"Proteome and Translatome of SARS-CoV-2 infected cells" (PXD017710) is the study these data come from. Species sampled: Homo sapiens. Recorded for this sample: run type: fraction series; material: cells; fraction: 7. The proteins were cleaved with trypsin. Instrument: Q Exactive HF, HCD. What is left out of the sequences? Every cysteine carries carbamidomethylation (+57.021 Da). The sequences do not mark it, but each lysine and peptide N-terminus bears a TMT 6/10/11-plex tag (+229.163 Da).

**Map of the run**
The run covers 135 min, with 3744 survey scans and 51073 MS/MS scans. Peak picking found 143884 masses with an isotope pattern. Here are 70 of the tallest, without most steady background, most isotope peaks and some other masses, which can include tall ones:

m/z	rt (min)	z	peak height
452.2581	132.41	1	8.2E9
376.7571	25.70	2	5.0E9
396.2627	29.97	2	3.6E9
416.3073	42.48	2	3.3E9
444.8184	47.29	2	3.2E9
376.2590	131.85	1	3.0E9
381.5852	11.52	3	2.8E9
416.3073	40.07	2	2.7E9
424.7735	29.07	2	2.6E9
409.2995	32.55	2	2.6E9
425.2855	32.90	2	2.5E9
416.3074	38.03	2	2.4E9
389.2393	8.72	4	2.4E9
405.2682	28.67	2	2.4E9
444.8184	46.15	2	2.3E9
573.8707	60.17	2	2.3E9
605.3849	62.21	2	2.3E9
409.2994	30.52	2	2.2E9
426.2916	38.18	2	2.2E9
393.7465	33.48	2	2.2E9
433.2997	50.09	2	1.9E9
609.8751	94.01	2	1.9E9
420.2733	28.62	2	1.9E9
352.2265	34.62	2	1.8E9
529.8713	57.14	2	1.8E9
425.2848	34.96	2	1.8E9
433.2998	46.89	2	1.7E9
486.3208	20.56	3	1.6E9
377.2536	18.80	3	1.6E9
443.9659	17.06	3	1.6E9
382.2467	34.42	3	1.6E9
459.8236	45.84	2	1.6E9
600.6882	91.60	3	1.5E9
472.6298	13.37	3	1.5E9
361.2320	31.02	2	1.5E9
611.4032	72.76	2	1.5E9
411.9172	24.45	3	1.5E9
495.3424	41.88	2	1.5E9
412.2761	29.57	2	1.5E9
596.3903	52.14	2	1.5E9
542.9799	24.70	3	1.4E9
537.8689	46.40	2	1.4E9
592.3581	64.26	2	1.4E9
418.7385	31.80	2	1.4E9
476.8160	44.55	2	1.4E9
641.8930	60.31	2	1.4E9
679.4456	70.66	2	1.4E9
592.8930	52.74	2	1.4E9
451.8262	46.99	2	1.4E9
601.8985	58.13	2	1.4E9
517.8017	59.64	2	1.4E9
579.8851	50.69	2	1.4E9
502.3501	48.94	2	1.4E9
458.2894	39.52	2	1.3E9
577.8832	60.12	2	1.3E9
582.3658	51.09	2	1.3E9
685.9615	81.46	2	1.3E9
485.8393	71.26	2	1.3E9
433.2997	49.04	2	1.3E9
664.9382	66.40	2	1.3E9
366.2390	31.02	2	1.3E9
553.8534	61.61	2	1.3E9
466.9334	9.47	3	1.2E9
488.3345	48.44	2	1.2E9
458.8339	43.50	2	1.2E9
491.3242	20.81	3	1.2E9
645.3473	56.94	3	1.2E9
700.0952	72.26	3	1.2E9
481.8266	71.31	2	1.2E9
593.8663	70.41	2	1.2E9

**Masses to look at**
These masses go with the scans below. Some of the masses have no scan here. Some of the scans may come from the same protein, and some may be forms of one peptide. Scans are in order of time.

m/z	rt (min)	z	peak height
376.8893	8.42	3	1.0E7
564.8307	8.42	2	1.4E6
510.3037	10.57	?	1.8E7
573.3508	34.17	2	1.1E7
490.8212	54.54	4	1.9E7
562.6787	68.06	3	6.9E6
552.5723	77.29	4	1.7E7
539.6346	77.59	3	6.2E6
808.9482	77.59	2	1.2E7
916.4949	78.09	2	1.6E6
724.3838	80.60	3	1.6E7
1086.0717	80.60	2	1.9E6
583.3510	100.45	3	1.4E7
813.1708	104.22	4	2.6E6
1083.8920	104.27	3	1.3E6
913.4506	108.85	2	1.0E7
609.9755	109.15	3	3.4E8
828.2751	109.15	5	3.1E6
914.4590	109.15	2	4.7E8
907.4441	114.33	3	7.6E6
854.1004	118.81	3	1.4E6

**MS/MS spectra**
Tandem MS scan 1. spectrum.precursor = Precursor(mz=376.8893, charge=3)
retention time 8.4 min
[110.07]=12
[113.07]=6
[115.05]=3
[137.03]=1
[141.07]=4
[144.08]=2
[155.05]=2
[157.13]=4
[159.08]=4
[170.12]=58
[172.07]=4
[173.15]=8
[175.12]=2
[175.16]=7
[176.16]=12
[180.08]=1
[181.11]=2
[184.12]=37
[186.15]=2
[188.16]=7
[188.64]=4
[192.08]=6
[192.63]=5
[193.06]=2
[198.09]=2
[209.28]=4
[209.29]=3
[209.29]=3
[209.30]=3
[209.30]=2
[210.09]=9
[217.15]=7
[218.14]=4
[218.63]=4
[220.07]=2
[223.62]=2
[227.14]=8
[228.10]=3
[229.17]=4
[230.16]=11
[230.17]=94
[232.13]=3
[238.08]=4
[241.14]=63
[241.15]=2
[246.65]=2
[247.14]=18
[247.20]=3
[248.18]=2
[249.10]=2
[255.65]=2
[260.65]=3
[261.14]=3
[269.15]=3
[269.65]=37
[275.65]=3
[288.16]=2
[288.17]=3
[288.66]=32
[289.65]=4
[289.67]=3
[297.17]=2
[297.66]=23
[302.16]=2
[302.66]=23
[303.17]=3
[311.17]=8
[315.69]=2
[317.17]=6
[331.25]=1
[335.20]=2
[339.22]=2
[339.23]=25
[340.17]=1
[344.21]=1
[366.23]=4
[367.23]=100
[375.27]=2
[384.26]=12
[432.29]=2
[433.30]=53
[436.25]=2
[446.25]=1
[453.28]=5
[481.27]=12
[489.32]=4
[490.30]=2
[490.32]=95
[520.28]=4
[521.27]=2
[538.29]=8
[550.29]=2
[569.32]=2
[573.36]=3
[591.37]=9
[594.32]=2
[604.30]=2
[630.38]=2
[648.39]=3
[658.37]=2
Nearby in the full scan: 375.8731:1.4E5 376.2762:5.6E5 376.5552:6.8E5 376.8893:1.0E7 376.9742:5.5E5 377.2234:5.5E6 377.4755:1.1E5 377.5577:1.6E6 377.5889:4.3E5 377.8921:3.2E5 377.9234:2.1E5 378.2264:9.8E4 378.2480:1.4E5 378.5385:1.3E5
Best match: HNGTGGK
Reliability: 99%
Peak assignments: 367.23 [b(1)+]; 490.32 [y(3)+]; 230.17 [whole tag]; 241.14 [b(2)++]; 433.30 [y(2)+]; 269.65 [b(3)++]; 184.12 [b(1)++]; 339.23 [a(1)+]; 110.07 [imm. H]; 481.27 [b(2)+]; 591.37 [y(4)+]; 538.29 [b(3)+]; 311.17 [b(4)-H2O++]; 217.15 [y(2)++]; 453.28 [a(2)+]; 141.07 [GT-H2O internal]; 520.28 [b(3)-H2O+]; 172.07 [NG internal]; 188.64 [y(1)++]; 159.08 [GT internal]; 115.05 [GG internal]; 260.65 [b(3)-H2O++]; 573.36 [y(4)-H2O+]; 648.39 [y(5)+]; 232.13 [b(2)-H2O++]; 261.14 [b(3)-NH3++]; 144.08 [NG-CO internal]; 521.27 [b(3)-NH3+]; 630.38 [y(5)-H2O+]; 315.69 [y(5)-H2O++]; 340.17 [b(5)-NH3++]

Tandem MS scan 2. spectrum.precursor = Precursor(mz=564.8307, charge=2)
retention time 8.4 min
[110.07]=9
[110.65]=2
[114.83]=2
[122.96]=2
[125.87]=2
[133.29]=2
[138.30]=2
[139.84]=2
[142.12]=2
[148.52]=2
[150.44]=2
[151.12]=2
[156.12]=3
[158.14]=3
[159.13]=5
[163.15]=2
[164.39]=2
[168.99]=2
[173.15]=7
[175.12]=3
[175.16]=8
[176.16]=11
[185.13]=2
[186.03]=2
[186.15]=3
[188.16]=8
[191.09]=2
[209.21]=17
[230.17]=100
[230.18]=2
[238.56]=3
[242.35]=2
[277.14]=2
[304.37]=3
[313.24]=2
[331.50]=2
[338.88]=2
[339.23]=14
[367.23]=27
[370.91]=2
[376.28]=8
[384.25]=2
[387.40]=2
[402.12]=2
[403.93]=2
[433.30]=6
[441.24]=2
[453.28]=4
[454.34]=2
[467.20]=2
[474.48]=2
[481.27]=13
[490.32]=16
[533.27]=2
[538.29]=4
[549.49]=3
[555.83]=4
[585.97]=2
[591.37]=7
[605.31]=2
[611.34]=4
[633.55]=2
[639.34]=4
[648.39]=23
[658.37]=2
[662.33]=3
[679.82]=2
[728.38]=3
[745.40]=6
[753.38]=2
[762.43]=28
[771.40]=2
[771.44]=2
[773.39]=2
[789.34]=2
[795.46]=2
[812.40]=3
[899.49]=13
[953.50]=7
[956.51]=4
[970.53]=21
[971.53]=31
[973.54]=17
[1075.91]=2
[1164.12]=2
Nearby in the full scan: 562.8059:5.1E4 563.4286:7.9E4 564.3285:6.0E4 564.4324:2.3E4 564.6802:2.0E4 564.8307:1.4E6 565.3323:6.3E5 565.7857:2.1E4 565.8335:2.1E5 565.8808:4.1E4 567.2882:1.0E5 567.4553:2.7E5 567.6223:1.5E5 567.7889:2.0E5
The same neutral mass as scan 1, at another charge and at about the same time. Recurring here: scan 1's b(1)+, b(2)+, b(3)+, y(2)+, y(3)+, y(4)+ and y(5)+.
Best match: HNGTGGK
Reliability: 99%
Peak assignments: 230.17 [whole tag]; 762.43 [y(6)+]; 367.23 [b(1)+]; 648.39 [y(5)+]; 490.32 [y(3)+]; 339.23 [a(1)+]; 481.27 [b(2)+]; 110.07 [imm. H]; 376.28 [y(1)+]; 591.37 [y(4)+]; 745.40 [y(6)-NH3+]; 433.30 [y(2)+]; 453.28 [a(2)+]; 611.34 [a(4)+]; 639.34 [b(4)+]; 538.29 [b(3)+]; 555.83 [precursor-H2O++]; 753.38 [b(6)+]

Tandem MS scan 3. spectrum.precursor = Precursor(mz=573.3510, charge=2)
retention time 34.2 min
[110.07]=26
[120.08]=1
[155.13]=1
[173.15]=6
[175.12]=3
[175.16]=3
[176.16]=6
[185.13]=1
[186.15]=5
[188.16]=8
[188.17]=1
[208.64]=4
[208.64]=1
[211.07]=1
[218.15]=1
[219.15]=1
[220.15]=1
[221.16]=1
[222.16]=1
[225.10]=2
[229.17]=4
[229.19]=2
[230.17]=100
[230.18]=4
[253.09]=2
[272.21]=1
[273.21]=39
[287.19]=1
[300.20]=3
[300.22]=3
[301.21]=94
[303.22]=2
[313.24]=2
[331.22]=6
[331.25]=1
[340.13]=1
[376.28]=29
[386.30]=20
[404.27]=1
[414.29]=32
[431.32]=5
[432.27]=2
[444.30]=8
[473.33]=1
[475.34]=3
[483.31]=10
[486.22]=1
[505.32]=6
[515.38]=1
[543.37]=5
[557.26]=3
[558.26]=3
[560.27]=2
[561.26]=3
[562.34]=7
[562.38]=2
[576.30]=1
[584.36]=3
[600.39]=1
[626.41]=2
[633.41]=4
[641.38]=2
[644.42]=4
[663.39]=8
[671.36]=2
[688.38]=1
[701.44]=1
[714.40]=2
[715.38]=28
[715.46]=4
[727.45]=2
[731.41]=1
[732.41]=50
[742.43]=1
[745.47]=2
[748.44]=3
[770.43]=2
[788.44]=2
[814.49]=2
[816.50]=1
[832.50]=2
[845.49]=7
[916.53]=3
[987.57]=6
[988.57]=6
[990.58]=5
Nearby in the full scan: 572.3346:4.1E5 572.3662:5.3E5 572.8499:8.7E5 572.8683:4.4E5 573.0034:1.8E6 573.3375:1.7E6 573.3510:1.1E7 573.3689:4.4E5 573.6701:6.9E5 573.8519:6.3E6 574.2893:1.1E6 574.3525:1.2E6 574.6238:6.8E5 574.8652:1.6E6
Best match: ALS[Dehydrated]TGEK
Reliability: 90%
Peak assignments: 230.17 [whole tag]; 301.21 [b(1)+]; 732.41 [y(5)+]; 273.21 [a(1)+]; 414.29 [b(2)+]; 376.28 [y(1)+]; 715.38 [y(5)-NH3+]; 386.30 [a(2)+]; 483.31 [b(3)+]; 663.39 [y(4)+]; 845.49 [y(6)+]; 562.34 [y(3)+]; 505.32 [y(2)+]; 584.36 [b(4)+]; 770.43 [b(6)+]; 714.40 [y(5)-H2O+]; 641.38 [b(5)+]; 742.43 [a(6)+]

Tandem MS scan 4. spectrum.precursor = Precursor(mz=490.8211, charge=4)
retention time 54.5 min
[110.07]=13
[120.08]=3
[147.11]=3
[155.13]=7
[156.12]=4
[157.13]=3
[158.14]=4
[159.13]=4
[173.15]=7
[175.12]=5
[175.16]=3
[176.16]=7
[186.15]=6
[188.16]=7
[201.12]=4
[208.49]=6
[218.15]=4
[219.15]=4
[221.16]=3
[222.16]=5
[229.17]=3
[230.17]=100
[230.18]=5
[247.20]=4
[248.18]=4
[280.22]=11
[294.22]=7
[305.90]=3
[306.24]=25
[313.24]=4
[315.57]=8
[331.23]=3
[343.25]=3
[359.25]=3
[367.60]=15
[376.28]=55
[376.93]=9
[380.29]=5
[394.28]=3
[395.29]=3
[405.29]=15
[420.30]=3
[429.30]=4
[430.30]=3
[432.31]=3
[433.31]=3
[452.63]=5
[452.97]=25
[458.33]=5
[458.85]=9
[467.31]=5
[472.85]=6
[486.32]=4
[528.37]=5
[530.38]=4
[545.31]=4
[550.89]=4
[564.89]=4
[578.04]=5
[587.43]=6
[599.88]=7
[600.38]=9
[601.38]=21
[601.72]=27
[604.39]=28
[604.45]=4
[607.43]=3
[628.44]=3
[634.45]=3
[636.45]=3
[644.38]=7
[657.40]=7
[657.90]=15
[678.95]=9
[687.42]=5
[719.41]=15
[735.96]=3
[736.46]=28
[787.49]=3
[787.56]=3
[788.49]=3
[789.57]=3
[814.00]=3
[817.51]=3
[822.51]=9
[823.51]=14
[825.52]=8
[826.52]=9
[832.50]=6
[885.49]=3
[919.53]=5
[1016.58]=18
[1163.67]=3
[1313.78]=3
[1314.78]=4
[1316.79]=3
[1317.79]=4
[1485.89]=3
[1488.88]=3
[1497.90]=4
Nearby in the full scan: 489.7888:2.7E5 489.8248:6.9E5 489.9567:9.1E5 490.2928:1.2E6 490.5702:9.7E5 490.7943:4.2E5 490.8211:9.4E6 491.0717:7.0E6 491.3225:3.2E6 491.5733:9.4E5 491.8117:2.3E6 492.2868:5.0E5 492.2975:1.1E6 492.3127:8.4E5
Best match: KKPSLDDLK
Reliability: 99%
Peak assignments: 230.17 [whole tag]; 376.28 [y(1)+]; 604.39 [y(3)+]; 736.46 [b(7)++]; 452.97 [b(6)+++]; 1016.58 [y(7)+]; 719.41 [y(4)+]; 678.95 [b(6)++]; 376.93 [b(4)+++]; 315.57 [b(2)+++]; 294.22 [b(1)++]; 587.43 [b(1)+]; 832.50 [y(5)+]; 472.85 [b(2)++]; 687.42 [y(8)++]; 919.53 [y(6)+]; 564.89 [b(4)++]; 486.32 [precursor-H2O++++]; 359.25 [y(1)-NH3+]

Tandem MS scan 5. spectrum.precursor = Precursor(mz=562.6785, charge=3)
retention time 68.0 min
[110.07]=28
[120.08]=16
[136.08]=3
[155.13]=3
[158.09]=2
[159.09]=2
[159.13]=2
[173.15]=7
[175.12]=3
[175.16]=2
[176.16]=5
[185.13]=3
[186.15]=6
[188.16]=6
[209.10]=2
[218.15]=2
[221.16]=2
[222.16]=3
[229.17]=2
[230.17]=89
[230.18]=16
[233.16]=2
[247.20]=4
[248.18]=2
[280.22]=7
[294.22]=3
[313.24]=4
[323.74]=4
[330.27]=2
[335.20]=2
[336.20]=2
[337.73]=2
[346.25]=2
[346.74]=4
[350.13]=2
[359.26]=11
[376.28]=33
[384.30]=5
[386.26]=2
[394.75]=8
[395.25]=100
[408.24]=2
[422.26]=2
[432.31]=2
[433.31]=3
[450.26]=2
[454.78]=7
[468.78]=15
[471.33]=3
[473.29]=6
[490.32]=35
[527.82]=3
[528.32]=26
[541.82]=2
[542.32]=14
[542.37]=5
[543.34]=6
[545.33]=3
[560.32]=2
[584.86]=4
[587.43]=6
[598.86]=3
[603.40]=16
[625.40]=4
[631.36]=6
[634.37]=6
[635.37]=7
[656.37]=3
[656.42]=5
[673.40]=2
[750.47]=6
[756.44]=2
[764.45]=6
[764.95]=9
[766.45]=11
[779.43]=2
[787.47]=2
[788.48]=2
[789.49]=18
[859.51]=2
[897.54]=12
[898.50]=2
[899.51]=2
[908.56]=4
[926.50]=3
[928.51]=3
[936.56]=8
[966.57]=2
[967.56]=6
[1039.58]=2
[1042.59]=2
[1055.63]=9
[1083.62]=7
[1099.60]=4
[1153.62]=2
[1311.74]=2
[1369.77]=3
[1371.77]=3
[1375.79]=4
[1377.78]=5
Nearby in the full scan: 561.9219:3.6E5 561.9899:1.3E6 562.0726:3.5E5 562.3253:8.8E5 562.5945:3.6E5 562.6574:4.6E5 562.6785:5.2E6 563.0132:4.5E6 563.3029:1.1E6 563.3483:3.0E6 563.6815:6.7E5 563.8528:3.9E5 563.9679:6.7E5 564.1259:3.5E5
Best match: KSDFFINK
Reliability: 99%
Peak assignments: 395.25 [b(3)++]; 230.17 [whole tag]; 490.32 [y(2)+]; 376.28 [y(1)+]; 789.49 [b(3)+]; 603.40 [y(3)+]; 120.08 [imm. F]; 468.78 [b(4)++]; 542.32 [b(5)++]; 897.54 [y(5)+]; 1055.63 [a(5)+]; 936.56 [b(4)+]; 1083.62 [b(5)+]; 750.47 [y(4)+]; 473.29 [y(2)-NH3+]; 587.43 [b(1)+]; 1099.60 [y(7)+]; 908.56 [a(4)+]; 598.86 [b(6)++]; 294.22 [b(1)++]; 337.73 [b(2)++]; 350.13 [SDF internal]

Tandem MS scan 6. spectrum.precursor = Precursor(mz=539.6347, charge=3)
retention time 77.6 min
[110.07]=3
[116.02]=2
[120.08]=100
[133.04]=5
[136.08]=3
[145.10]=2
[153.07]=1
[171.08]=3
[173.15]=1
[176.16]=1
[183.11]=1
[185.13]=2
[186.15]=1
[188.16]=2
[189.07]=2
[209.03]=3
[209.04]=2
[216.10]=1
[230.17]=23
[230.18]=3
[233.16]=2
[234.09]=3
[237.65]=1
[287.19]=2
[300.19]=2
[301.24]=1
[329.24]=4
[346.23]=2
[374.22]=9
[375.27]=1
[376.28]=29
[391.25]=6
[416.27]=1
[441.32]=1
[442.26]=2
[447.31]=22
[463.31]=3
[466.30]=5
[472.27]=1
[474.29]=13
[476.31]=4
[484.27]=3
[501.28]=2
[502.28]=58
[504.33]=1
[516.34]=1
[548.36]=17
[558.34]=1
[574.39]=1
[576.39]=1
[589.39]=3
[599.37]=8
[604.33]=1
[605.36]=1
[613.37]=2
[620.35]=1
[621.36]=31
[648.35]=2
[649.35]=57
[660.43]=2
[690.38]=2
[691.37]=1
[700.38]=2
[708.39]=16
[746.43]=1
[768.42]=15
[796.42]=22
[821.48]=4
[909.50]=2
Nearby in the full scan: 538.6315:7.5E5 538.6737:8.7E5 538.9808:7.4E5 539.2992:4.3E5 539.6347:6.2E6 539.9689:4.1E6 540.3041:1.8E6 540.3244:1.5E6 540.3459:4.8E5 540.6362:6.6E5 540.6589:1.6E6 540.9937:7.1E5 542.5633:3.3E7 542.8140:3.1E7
Best match: GSQFFICTAK
Reliability: 99%
Peak assignments: 120.08 [imm. F]; 502.28 [b(3)+]; 649.35 [b(4)+]; 621.36 [a(4)+]; 376.28 [y(1)+]; 230.17 [whole tag]; 796.42 [b(5)+]; 447.31 [y(2)+]; 548.36 [y(3)+]; 708.39 [y(4)+]; 768.42 [a(5)+]; 474.29 [a(3)+]; 374.22 [b(2)+]; 133.04 [imm. C(cam)]; 821.48 [y(5)+]; 484.27 [b(3)-H2O+]; 287.19 [b(1)+]; 346.23 [a(2)+]; 909.50 [b(6)+]; 690.38 [y(4)-H2O+]; 691.37 [y(4)-NH3+]; 216.10 [SQ internal]

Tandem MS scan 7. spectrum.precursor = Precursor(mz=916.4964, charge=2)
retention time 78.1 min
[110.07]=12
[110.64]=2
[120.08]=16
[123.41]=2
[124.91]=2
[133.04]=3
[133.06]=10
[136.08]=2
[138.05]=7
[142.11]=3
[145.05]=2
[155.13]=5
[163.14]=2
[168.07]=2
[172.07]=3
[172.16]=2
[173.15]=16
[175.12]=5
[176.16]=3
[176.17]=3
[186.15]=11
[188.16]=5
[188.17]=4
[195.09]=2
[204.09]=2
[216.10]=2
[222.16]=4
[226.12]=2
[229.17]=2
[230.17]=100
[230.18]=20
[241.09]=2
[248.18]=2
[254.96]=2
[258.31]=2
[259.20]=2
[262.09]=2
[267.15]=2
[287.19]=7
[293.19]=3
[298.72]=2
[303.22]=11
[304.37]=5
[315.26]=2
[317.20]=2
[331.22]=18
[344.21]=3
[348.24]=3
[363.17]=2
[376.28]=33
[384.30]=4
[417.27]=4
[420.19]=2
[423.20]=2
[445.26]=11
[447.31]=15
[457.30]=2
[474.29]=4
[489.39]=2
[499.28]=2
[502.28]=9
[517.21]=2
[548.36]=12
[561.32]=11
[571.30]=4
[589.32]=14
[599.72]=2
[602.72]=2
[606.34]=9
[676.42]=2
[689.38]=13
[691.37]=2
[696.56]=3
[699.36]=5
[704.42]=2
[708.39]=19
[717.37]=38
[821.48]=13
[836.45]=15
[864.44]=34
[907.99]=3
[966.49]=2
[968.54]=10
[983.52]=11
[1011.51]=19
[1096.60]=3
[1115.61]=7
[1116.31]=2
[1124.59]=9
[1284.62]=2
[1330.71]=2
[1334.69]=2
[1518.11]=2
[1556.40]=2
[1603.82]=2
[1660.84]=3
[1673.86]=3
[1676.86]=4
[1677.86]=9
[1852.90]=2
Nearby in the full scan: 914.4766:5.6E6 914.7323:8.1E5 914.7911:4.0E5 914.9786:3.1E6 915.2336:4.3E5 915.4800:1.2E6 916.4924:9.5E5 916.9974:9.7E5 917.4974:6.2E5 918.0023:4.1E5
Against scan 6, this peptide measures about 215.10 Da heavier. Recurring here: scan 6's y(1)+, y(2)+, y(3)+, y(4)+ and y(5)+. Shifted by that mass: that scan's b(1)+ to 502.28 (b(3)+ here), b(2)+ to 589.32 (b(4)+ here), b(3)+ to 717.37 (b(5)+ here), b(4)+ to 864.44 (b(6)+ here), b(5)+ to 1011.51 (b(7)+ here).
Best match: TNGSQFFICTAK
Reliability: 99%
Peak assignments: 230.17 [whole tag]; 717.37 [b(5)+]; 864.44 [b(6)+]; 376.28 [y(1)+]; 708.39 [y(4)+]; 1011.51 [b(7)+]; 331.22 [b(1)+]; 120.08 [imm. F]; 447.31 [y(2)+]; 836.45 [a(6)+]; 589.32 [b(4)+]; 689.38 [a(5)+]; 821.48 [y(5)+]; 548.36 [y(3)+]; 303.22 [a(1)+]; 983.52 [a(7)+]; 445.26 [b(2)+]; 561.32 [a(4)+]; 968.54 [y(6)+]; 502.28 [b(3)+]; 1124.59 [b(8)+]; 1115.61 [y(7)+]; 699.36 [b(5)-H2O+]; 474.29 [a(3)+]; 417.27 [a(2)+]; 571.30 [b(4)-H2O+]; 172.07 [NG internal]; 133.04 [imm. C(cam)]; 1096.60 [a(8)+]; 1284.62 [b(9)+]; 691.37 [y(4)-NH3+]; 1330.71 [y(9)+]; 216.10 [SQ internal]; 262.09 [CT internal]; 363.17 [SQF internal]; 423.20 [QFF internal]; 420.19 [GSQF internal]

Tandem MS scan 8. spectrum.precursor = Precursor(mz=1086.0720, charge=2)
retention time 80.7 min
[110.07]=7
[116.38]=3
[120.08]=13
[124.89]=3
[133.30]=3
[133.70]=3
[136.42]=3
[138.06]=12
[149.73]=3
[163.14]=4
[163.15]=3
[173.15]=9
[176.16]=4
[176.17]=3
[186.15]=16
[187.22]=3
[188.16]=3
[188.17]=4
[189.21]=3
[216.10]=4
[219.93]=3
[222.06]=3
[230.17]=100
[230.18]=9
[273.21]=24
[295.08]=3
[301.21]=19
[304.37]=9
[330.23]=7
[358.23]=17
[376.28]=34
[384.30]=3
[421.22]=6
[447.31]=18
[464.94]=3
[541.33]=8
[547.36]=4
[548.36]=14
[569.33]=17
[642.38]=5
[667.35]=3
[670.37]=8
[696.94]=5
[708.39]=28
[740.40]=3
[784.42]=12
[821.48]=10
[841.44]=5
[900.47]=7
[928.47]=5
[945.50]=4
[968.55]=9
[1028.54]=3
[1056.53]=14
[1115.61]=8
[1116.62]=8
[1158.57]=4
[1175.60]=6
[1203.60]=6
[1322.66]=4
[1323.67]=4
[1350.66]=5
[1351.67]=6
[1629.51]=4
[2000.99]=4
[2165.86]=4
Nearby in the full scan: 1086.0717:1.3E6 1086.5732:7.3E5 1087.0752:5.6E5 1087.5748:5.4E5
Relative to scan 7, the neutral mass is about 339.15 Da heavier. Shared peaks include scan 7's y(1)+, y(2)+, y(3)+, y(4)+, y(5)+, y(6)+ and y(7)+. Moved by the same mass: that scan's b(1)+ to 670.37 (b(5)+ here), b(2)+ to 784.42 (b(6)+ here), b(3)+ to 841.44 (b(7)+ here), b(4)+ to 928.47 (b(8)+ here), b(5)+ to 1056.53 (b(9)+ here).
Best match: AGPNTNGSQFFICTAK
Reliability: 99%
Peak assignments: 230.17 [whole tag]; 376.28 [y(1)+]; 708.39 [y(4)+]; 273.21 [a(1)+]; 301.21 [b(1)+]; 447.31 [y(2)+]; 569.33 [b(4)+]; 358.23 [b(2)+]; 548.36 [y(3)+]; 1056.53 [b(9)+]; 120.08 [imm. F]; 784.42 [b(6)+]; 821.48 [y(5)+]; 968.55 [y(6)+]; 1116.62 [y(7)+ M+1]; 1115.61 [y(7)+]; 541.33 [a(4)+]; 670.37 [b(5)+]; 330.23 [a(2)+]; 900.47 [a(8)+]; 1203.60 [b(10)+]; 1351.67 [b(11)+ M+1]; 1175.60 [a(10)+]; 642.38 [a(5)+]; 841.44 [b(7)+]; 928.47 [b(8)+]; 1350.66 [b(11)+]; 216.10 [NT internal]; 1028.54 [a(9)+]

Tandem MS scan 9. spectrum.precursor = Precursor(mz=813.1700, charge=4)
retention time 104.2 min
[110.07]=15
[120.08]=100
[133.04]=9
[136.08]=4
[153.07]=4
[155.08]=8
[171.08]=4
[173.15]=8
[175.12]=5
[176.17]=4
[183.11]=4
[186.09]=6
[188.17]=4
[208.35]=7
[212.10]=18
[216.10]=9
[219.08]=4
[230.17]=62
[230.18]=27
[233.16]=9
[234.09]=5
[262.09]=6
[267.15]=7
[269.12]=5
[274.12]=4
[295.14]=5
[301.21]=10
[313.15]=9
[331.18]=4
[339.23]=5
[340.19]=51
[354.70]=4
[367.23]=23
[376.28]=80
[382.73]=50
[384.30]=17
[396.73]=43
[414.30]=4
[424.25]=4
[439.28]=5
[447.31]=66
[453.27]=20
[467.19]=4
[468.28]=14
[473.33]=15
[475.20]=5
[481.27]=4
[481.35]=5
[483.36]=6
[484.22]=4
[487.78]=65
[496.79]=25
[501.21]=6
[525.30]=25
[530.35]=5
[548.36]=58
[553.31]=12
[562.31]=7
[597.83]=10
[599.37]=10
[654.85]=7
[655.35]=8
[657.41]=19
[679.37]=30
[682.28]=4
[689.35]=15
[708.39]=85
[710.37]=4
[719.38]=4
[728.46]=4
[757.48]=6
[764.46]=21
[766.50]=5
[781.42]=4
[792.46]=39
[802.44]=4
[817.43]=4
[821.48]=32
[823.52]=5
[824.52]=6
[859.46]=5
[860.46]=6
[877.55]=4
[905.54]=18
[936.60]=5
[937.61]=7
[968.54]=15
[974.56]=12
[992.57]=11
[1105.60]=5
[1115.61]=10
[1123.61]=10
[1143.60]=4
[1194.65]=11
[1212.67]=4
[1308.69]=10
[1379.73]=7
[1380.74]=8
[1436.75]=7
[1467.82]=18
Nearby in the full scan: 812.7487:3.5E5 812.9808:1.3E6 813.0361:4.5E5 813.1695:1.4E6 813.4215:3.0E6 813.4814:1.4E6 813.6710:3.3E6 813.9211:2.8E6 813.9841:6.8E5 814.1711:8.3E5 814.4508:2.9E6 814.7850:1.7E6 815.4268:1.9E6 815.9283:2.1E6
Compared with scan 8, the neutral mass is about 1078.52 Da heavier. The peaks in common include scan 8's y(1)+, y(2)+, y(3)+, y(4)+, y(5)+, y(6)+ and y(7)+. Moved by the same mass: scan 8's b(1)+ to 1379.73 (b(12)+ here), b(2)+ to 1436.75 (b(13)+ here).
Best match: HTGPGILSMANAGPNTNGSQFFICTAK
Reliability: 99%
Peak assignments: 120.08 [imm. F]; 708.39 [y(4)+]; 376.28 [y(1)+]; 447.31 [y(2)+]; 487.78 [b(8)-H2O++]; 230.17 [whole tag]; 548.36 [y(3)+]; 340.19 [b(5)++]; 396.73 [b(6)++]; 792.46 [b(6)+]; 821.48 [y(5)+]; 679.37 [b(5)+]; 496.79 [b(8)++]; 525.30 [b(3)+]; 367.23 [b(1)+]; 764.46 [a(6)+]; 453.27 [b(7)++]; 212.10 [PN internal]; 905.54 [b(7)+]; 968.54 [y(6)+]; 110.07 [imm. H]; 468.28 [b(2)+]; 553.31 [b(9)-H2O++]; 974.56 [b(8)-H2O+]; 1194.65 [b(10)+]; 992.57 [b(8)+]; 597.83 [b(10)++]; 1115.61 [y(7)+]; 1123.61 [b(9)+]; 1308.69 [b(11)+]; 216.10 [NT internal]; 313.15 [PNT internal]; 133.04 [imm. C(cam)]; 1380.74 [b(12)+ M+1]; 155.08 [GP internal]; 655.35 [b(11)++ M+1]; 654.85 [b(11)++]; 1379.73 [b(12)+]; 1436.75 [b(13)+]; 562.31 [b(9)++]; 186.09 [AN internal]; 262.09 [CT internal]; 295.14 [PNT-H2O internal]; 269.12 [GPN internal]; 1105.60 [b(9)-H2O+]; 234.09 [CT-CO internal]; 339.23 [a(1)+]; 530.35 [y(3)-H2O+]; 274.12 [IC internal]; 484.22 [PNTNG internal]; 331.18 [b(5)-H2O++]; 354.70 [y(4)++]; 219.08 [SM internal]; 877.55 [a(7)+]; 710.37 [b(13)-NH3++]

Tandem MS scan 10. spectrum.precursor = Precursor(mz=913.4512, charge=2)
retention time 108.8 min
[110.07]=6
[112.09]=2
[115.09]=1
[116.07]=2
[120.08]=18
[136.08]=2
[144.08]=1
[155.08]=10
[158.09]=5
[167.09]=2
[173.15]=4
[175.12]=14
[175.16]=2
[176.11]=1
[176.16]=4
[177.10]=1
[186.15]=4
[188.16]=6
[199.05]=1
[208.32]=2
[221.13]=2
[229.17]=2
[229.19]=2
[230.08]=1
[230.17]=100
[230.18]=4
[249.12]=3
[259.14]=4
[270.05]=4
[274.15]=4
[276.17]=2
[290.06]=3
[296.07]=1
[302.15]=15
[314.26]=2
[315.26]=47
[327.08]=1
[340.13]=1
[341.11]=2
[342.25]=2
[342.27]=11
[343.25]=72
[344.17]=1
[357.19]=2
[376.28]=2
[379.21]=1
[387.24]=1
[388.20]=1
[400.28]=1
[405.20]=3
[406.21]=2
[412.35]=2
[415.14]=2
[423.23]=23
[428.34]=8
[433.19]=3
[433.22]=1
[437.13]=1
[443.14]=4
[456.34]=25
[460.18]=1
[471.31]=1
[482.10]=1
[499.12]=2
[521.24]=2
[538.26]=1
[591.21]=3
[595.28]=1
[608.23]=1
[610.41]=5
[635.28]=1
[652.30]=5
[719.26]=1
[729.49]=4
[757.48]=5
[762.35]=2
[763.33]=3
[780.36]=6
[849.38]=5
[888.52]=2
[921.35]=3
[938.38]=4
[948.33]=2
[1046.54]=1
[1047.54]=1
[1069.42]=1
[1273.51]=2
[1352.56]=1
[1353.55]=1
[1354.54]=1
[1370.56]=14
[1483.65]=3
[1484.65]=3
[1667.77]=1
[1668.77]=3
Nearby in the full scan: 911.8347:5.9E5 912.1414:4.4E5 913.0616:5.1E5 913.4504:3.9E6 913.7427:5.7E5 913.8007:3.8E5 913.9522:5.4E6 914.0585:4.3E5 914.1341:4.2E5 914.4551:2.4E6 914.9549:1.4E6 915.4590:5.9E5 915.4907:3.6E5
Best match: no confident match

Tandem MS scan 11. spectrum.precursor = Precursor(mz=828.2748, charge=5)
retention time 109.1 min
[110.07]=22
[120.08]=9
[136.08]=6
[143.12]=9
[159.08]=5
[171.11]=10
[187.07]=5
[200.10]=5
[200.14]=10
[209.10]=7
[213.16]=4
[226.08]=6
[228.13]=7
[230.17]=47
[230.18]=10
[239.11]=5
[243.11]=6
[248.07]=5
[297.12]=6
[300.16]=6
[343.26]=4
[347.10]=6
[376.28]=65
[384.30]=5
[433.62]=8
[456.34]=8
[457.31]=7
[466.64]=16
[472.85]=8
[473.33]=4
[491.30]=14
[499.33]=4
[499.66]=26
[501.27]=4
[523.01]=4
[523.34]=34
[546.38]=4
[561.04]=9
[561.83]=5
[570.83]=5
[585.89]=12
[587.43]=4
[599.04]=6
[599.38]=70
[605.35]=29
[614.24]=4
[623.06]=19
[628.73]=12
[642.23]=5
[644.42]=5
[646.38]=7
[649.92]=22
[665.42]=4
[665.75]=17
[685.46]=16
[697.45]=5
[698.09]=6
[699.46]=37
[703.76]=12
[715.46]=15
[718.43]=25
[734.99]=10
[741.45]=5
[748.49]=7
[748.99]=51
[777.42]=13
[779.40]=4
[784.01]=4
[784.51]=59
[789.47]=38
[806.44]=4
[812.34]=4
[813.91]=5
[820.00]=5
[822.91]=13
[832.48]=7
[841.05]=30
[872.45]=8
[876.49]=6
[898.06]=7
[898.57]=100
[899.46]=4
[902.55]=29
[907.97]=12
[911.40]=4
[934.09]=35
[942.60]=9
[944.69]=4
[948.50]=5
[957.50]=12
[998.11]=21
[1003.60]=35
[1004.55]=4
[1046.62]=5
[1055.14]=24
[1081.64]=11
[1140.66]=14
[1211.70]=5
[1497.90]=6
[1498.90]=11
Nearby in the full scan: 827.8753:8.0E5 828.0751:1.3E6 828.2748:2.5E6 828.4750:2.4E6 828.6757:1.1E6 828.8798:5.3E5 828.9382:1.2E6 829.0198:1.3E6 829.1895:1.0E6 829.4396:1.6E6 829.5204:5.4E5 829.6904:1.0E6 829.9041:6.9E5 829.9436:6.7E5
Best match: KKPEQVVALDAQNIVAVSCGEAHTLALNDK at M+2
Reliability: 99%
Peak assignments: 898.57 [b(10)++]; 599.38 [b(10)+++]; 376.28 [y(1)+]; 784.51 [b(8)++]; 748.99 [b(7)++]; 230.17 [whole tag]; 789.47 [y(5)+]; 699.46 [b(6)++]; 1003.60 [y(7)+]; 934.09 [b(11)++]; 523.34 [b(8)+++]; 841.05 [b(9)++]; 605.35 [y(3)+]; 902.55 [y(6)+]; 499.66 [b(7)+++]; 718.43 [y(4)+]; 1055.14 [b(13)++]; 110.07 [imm. H]; 649.92 [b(5)++]; 998.11 [b(12)++]; 623.06 [b(11)+++]; 665.75 [b(12)+++]; 466.64 [b(6)+++]; 1140.66 [y(8)+]; 491.30 [y(2)+]; 822.91 [y(13)++]; 907.97 [y(15)++]; 585.89 [b(4)++]; 957.50 [y(16)++]; 703.76 [b(13)+++]; 171.11 [VA internal]; 200.14 [QV-CO internal]; 561.04 [b(9)+++]; 143.12 [VA-CO internal]; 872.45 [y(14)++]; 433.62 [b(5)+++]; 472.85 [b(2)++]; 209.10 [AH internal]; 228.13 [QV internal]; 243.11 [QN internal]; 347.10 [CGE internal]; 300.16 [ALD internal]; 561.83 [y(8)-H2O++]; 200.10 [AQ internal]; 159.08 [DA-CO internal]; 1046.62 [b(13)-NH3++]; 570.83 [y(8)++]; 239.11 [HT internal]; 741.45 [b(14)+++]; 187.07 [DA internal]; 1211.70 [y(9)+]; 813.91 [y(13)-H2O++]; 248.07 [SC internal]; 948.50 [y(16)-H2O++]; 944.69 [b(2)+]; 213.16 [IV internal]; 779.40 [y(12)++]; 587.43 [b(1)+]

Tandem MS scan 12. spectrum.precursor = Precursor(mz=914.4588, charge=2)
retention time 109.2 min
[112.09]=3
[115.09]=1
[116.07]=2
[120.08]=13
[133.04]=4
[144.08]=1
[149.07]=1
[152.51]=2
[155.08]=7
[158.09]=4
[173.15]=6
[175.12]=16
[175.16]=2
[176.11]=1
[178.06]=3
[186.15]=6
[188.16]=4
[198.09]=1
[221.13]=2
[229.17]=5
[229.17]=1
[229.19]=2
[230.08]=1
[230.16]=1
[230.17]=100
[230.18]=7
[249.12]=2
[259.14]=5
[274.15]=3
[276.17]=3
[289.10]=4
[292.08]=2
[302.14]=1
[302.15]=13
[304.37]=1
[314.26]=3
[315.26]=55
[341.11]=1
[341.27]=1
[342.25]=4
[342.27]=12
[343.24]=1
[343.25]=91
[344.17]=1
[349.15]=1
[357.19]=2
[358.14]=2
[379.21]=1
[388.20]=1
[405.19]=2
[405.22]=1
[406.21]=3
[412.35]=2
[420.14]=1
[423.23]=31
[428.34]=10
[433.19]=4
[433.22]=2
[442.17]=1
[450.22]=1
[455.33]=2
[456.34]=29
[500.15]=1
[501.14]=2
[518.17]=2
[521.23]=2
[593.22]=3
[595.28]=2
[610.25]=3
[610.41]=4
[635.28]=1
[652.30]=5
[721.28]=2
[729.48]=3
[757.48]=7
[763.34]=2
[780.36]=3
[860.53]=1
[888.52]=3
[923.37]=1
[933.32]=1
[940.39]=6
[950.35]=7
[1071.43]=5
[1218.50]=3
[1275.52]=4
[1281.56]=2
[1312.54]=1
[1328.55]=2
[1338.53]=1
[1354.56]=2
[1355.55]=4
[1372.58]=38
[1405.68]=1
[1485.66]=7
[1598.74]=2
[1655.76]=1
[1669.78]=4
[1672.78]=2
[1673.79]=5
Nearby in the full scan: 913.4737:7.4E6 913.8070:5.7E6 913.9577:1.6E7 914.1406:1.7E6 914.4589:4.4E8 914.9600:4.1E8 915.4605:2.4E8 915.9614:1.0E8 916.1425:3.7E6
Best match: IIPGFMCQGGDFTR
Reliability: 99%
Peak assignments: 230.17 [whole tag]; 343.25 [b(1)+]; 315.26 [a(1)+]; 1372.58 [y(12)+]; 423.23 [y(3)+]; 456.34 [b(2)+]; 175.12 [y(1)+]; 302.15 [PGF internal]; 120.08 [imm. F]; 428.34 [a(2)+]; 155.08 [PG internal]; 757.48 [b(5)+]; 1485.66 [y(13)+]; 940.39 [y(8)+]; 652.30 [y(6)+]; 259.14 [y(2)-NH3+]; 1071.43 [y(9)+]; 1355.55 [y(12)-NH3+]; 1275.52 [y(11)+]; 433.19 [PGFM internal]; 158.09 [y(1)-NH3+]; 133.04 [imm. C(cam)]; 289.10 [CQ internal]; 610.41 [b(4)+]; 888.52 [b(6)+]; 593.22 [PGFMC internal]; 406.21 [y(3)-NH3+]; 780.36 [y(7)+]; 729.48 [a(5)+]; 276.17 [y(2)+]; 112.09 [imm. R-NH3]; 1218.50 [y(10)+]; 292.08 [MC internal]; 763.34 [y(7)-NH3+]; 221.13 [FT-CO internal]; 249.12 [FT internal]; 721.28 [PGFMCQ internal]; 358.14 [QGGD internal]; 1354.56 [y(12)-H2O+]; 595.28 [y(5)+]; 521.23 [y(4)-NH3+]; 923.37 [y(8)-NH3+]; 420.14 [MCQ internal]; 1405.68 [b(11)+]; 635.28 [y(6)-NH3+]; 405.22 [y(3)-H2O+]; 230.08 [GGD internal]; 860.53 [a(6)+]

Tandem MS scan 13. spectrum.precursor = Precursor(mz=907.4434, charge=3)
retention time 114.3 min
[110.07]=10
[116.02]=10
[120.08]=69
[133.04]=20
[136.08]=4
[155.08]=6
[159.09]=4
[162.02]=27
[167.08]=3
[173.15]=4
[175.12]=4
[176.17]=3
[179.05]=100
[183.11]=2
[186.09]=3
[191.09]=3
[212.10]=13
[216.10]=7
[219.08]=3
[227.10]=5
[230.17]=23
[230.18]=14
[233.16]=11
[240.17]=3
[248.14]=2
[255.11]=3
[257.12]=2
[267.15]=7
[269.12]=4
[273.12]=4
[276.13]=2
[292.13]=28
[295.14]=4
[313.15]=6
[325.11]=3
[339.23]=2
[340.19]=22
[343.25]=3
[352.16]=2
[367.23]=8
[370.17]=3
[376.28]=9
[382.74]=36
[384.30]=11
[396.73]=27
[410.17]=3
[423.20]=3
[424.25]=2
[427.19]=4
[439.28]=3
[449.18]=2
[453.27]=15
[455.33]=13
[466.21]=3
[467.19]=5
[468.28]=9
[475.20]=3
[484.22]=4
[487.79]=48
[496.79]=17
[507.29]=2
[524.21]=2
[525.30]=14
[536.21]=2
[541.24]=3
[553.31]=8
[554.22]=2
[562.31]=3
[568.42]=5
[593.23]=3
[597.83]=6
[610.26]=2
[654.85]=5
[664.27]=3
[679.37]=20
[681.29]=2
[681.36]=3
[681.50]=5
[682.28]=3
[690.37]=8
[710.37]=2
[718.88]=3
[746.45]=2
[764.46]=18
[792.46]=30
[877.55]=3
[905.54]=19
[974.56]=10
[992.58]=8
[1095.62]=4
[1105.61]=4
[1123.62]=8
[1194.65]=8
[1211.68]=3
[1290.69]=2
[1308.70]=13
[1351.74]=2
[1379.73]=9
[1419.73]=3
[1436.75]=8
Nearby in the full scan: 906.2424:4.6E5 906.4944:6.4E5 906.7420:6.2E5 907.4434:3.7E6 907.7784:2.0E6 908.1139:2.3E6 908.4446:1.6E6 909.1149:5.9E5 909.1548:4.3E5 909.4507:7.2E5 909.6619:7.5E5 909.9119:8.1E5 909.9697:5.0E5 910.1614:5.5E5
Relative to scan 9, the neutral mass is about 529.34 Da lighter. The peaks in common include that scan's b(9)+, b(9)++, b(10)+, b(10)++, b(11)+, b(11)++, b(12)+ and b(13)+. Moved by the same mass: scan 9's y(4)+ to 179.05 (y(1)+ here), y(5)+ to 292.13 (y(2)+ here).
Best match: HTGPGILSMANAGPNTNGSQFFIC
Reliability: 99%
Peak assignments: 179.05 [y(1)+]; 120.08 [imm. F]; 487.79 [b(8)-H2O++]; 792.46 [b(6)+]; 292.13 [y(2)+]; 396.73 [b(6)++]; 230.17 [whole tag]; 340.19 [b(5)++]; 133.04 [imm. C(cam)]; 679.37 [b(5)+]; 905.54 [b(7)+]; 764.46 [a(6)+]; 496.79 [b(8)++]; 453.27 [b(7)++]; 525.30 [b(3)+]; 1308.70 [b(11)+]; 212.10 [PN internal]; 110.07 [imm. H]; 974.56 [b(8)-H2O+]; 468.28 [b(2)+]; 1379.73 [b(12)+]; 367.23 [b(1)+]; 1194.65 [b(10)+]; 1123.62 [b(9)+]; 992.58 [b(8)+]; 690.37 [b(12)++]; 553.31 [b(9)-H2O++]; 1436.75 [b(13)+]; 216.10 [NT internal]; 267.15 [FF-CO internal]; 155.08 [GP internal]; 313.15 [PNT internal]; 597.83 [b(10)++]; 654.85 [b(11)++]; 295.14 [FF internal]; 484.22 [PNTNG internal]; 269.12 [GPN internal]; 1105.61 [b(9)-H2O+]; 273.12 [TNG internal]; 427.19 [PNTN internal]; 1095.62 [a(9)+]; 877.55 [a(7)+]; 186.09 [AN internal]; 370.17 [GPNT internal]; 562.31 [b(9)++]; 255.11 [TNG-H2O internal]; 1419.73 [b(13)-NH3+]; 191.09 [SM-CO internal]; 219.08 [SM internal]; 681.36 [b(12)-H2O++]; 718.88 [b(13)++]; 423.20 [QFF internal]; 248.14 [QF-CO internal]; 710.37 [b(13)-NH3++]; 257.12 [ANA internal]; 507.29 [b(3)-H2O+]; 339.23 [a(1)+]; 1290.69 [b(11)-H2O+]; 1351.74 [a(12)+]; 276.13 [QF internal]

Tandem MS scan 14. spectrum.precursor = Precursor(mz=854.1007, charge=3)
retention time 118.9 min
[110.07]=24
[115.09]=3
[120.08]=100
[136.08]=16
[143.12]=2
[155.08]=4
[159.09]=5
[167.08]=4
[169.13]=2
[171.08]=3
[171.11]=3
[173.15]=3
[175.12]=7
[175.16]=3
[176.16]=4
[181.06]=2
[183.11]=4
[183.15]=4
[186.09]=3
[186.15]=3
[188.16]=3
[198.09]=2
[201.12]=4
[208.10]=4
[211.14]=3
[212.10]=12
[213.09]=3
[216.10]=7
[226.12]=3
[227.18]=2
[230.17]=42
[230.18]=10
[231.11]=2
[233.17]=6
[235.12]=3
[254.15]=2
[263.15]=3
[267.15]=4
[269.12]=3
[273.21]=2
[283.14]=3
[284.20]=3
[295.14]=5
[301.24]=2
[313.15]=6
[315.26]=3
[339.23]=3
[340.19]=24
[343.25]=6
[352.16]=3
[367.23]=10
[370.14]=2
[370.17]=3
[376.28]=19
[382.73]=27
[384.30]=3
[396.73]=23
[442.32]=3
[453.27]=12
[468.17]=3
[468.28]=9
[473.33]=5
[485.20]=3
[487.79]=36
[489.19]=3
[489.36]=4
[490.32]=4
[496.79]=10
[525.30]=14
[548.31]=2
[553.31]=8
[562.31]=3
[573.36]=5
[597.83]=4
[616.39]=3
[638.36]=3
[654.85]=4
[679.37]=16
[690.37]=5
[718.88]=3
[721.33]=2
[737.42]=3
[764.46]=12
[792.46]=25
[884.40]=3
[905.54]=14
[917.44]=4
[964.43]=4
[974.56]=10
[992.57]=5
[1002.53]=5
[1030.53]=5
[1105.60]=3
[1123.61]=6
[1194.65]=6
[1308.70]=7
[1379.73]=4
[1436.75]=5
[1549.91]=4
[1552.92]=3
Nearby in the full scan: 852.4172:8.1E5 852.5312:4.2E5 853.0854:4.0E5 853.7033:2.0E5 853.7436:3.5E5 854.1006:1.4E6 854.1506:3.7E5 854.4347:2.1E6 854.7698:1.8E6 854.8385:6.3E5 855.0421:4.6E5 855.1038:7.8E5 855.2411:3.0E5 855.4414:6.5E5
Compared with scan 13, this peptide measures about 160.03 Da lighter. Recurring here: that scan's b(10)+, b(10)++, b(11)+, b(11)++, b(12)+, b(12)++, b(13)+ and b(13)++.
Best match: HTGPGILSMANAGPNTNGSQFFI
Reliability: 99%
Peak assignments: 120.08 [imm. F]; 230.17 [whole tag]; 487.79 [b(8)-H2O++]; 792.46 [b(6)+]; 340.19 [b(5)++]; 110.07 [imm. H]; 396.73 [b(6)++]; 679.37 [b(5)+]; 905.54 [b(7)+]; 525.30 [b(3)+]; 212.10 [PN internal]; 453.27 [b(7)++]; 764.46 [a(6)+]; 496.79 [b(8)++]; 974.56 [b(8)-H2O+]; 367.23 [b(1)+]; 468.28 [b(2)+]; 553.31 [b(9)-H2O++]; 216.10 [NT internal]; 1308.70 [b(11)+]; 1123.61 [b(9)+]; 1194.65 [b(10)+]; 313.15 [PNT internal]; 690.37 [b(12)++]; 1436.75 [b(13)+]; 295.14 [PNT-H2O internal]; 992.57 [b(8)+]; 597.83 [b(10)++]; 155.08 [GP internal]; 1379.73 [b(12)+]; 201.12 [LS internal]; 183.11 [LS-H2O internal]; 654.85 [b(11)++]; 284.20 [GIL internal]; 171.11 [GI internal]; 1105.60 [b(9)-H2O+]; 339.23 [a(1)+]; 370.17 [GPNT internal]; 263.15 [b(3)++]; 226.12 [AGP internal]; 269.12 [GPN internal]; 186.09 [AN internal]; 562.31 [b(9)++]; 718.88 [b(13)++]; 227.18 [IL internal]; 143.12 [GI-CO internal]; 198.09 [NT-H2O internal]; 254.15 [b(3)-H2O++]

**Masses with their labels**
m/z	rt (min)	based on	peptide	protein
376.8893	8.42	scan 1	HNGTGGK	PPIA (or a close relative)
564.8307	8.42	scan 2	HNGTGGK	PPIA (or a close relative)
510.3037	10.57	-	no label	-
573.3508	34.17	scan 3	ALS[Dehydrated]TGEK	PPIA (or a close relative)
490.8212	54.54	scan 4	KKPSLDDLK	HERC4
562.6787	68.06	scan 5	KSDFFINK	HERC4
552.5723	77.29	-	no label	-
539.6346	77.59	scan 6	GSQFFICTAK	PPIA (or a close relative)
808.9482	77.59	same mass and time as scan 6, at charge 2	GSQFFICTAK	PPIA (or a close relative)
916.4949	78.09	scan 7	TNGSQFFICTAK	PPIA (or a close relative)
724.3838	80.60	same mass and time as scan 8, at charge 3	AGPNTNGSQFFICTAK	PPIA (or a close relative)
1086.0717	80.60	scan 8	AGPNTNGSQFFICTAK	PPIA (or a close relative)
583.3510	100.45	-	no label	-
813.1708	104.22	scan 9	HTGPGILSMANAGPNTNGSQFFICTAK	PPIA
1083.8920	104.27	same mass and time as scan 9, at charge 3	HTGPGILSMANAGPNTNGSQFFICTAK	PPIA
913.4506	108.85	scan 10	no label	-
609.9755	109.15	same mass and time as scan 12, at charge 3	IIPGFMCQGGDFTR	PPIA (or a close relative)
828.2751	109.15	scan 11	KKPEQVVALDAQNIVAVSCGEAHTLALNDK at M+2	HERC4
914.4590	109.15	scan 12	IIPGFMCQGGDFTR	PPIA (or a close relative)
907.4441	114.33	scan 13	HTGPGILSMANAGPNTNGSQFFIC	PPIA
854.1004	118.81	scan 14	HTGPGILSMANAGPNTNGSQFFI	PPIA

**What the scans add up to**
- Scans 1, 2, 3, 6, 7, 8, 9, 12, 13 and 14: 9 peptides of Peptidyl-prolyl cis-trans isomerase A (PPIA, P62937). These scans cover residues 38-44, 56-76 and 92-118 of its 165 residues. 6 of the peptides could also come from a close relative.
- Scans 4, 5 and 11: 3 peptides of Probable E3 ubiquitin-protein ligase HERC4 (HERC4, Q5GLZ8). These scans cover residues 27-34, 73-102 and 827-835 of its 1057 residues.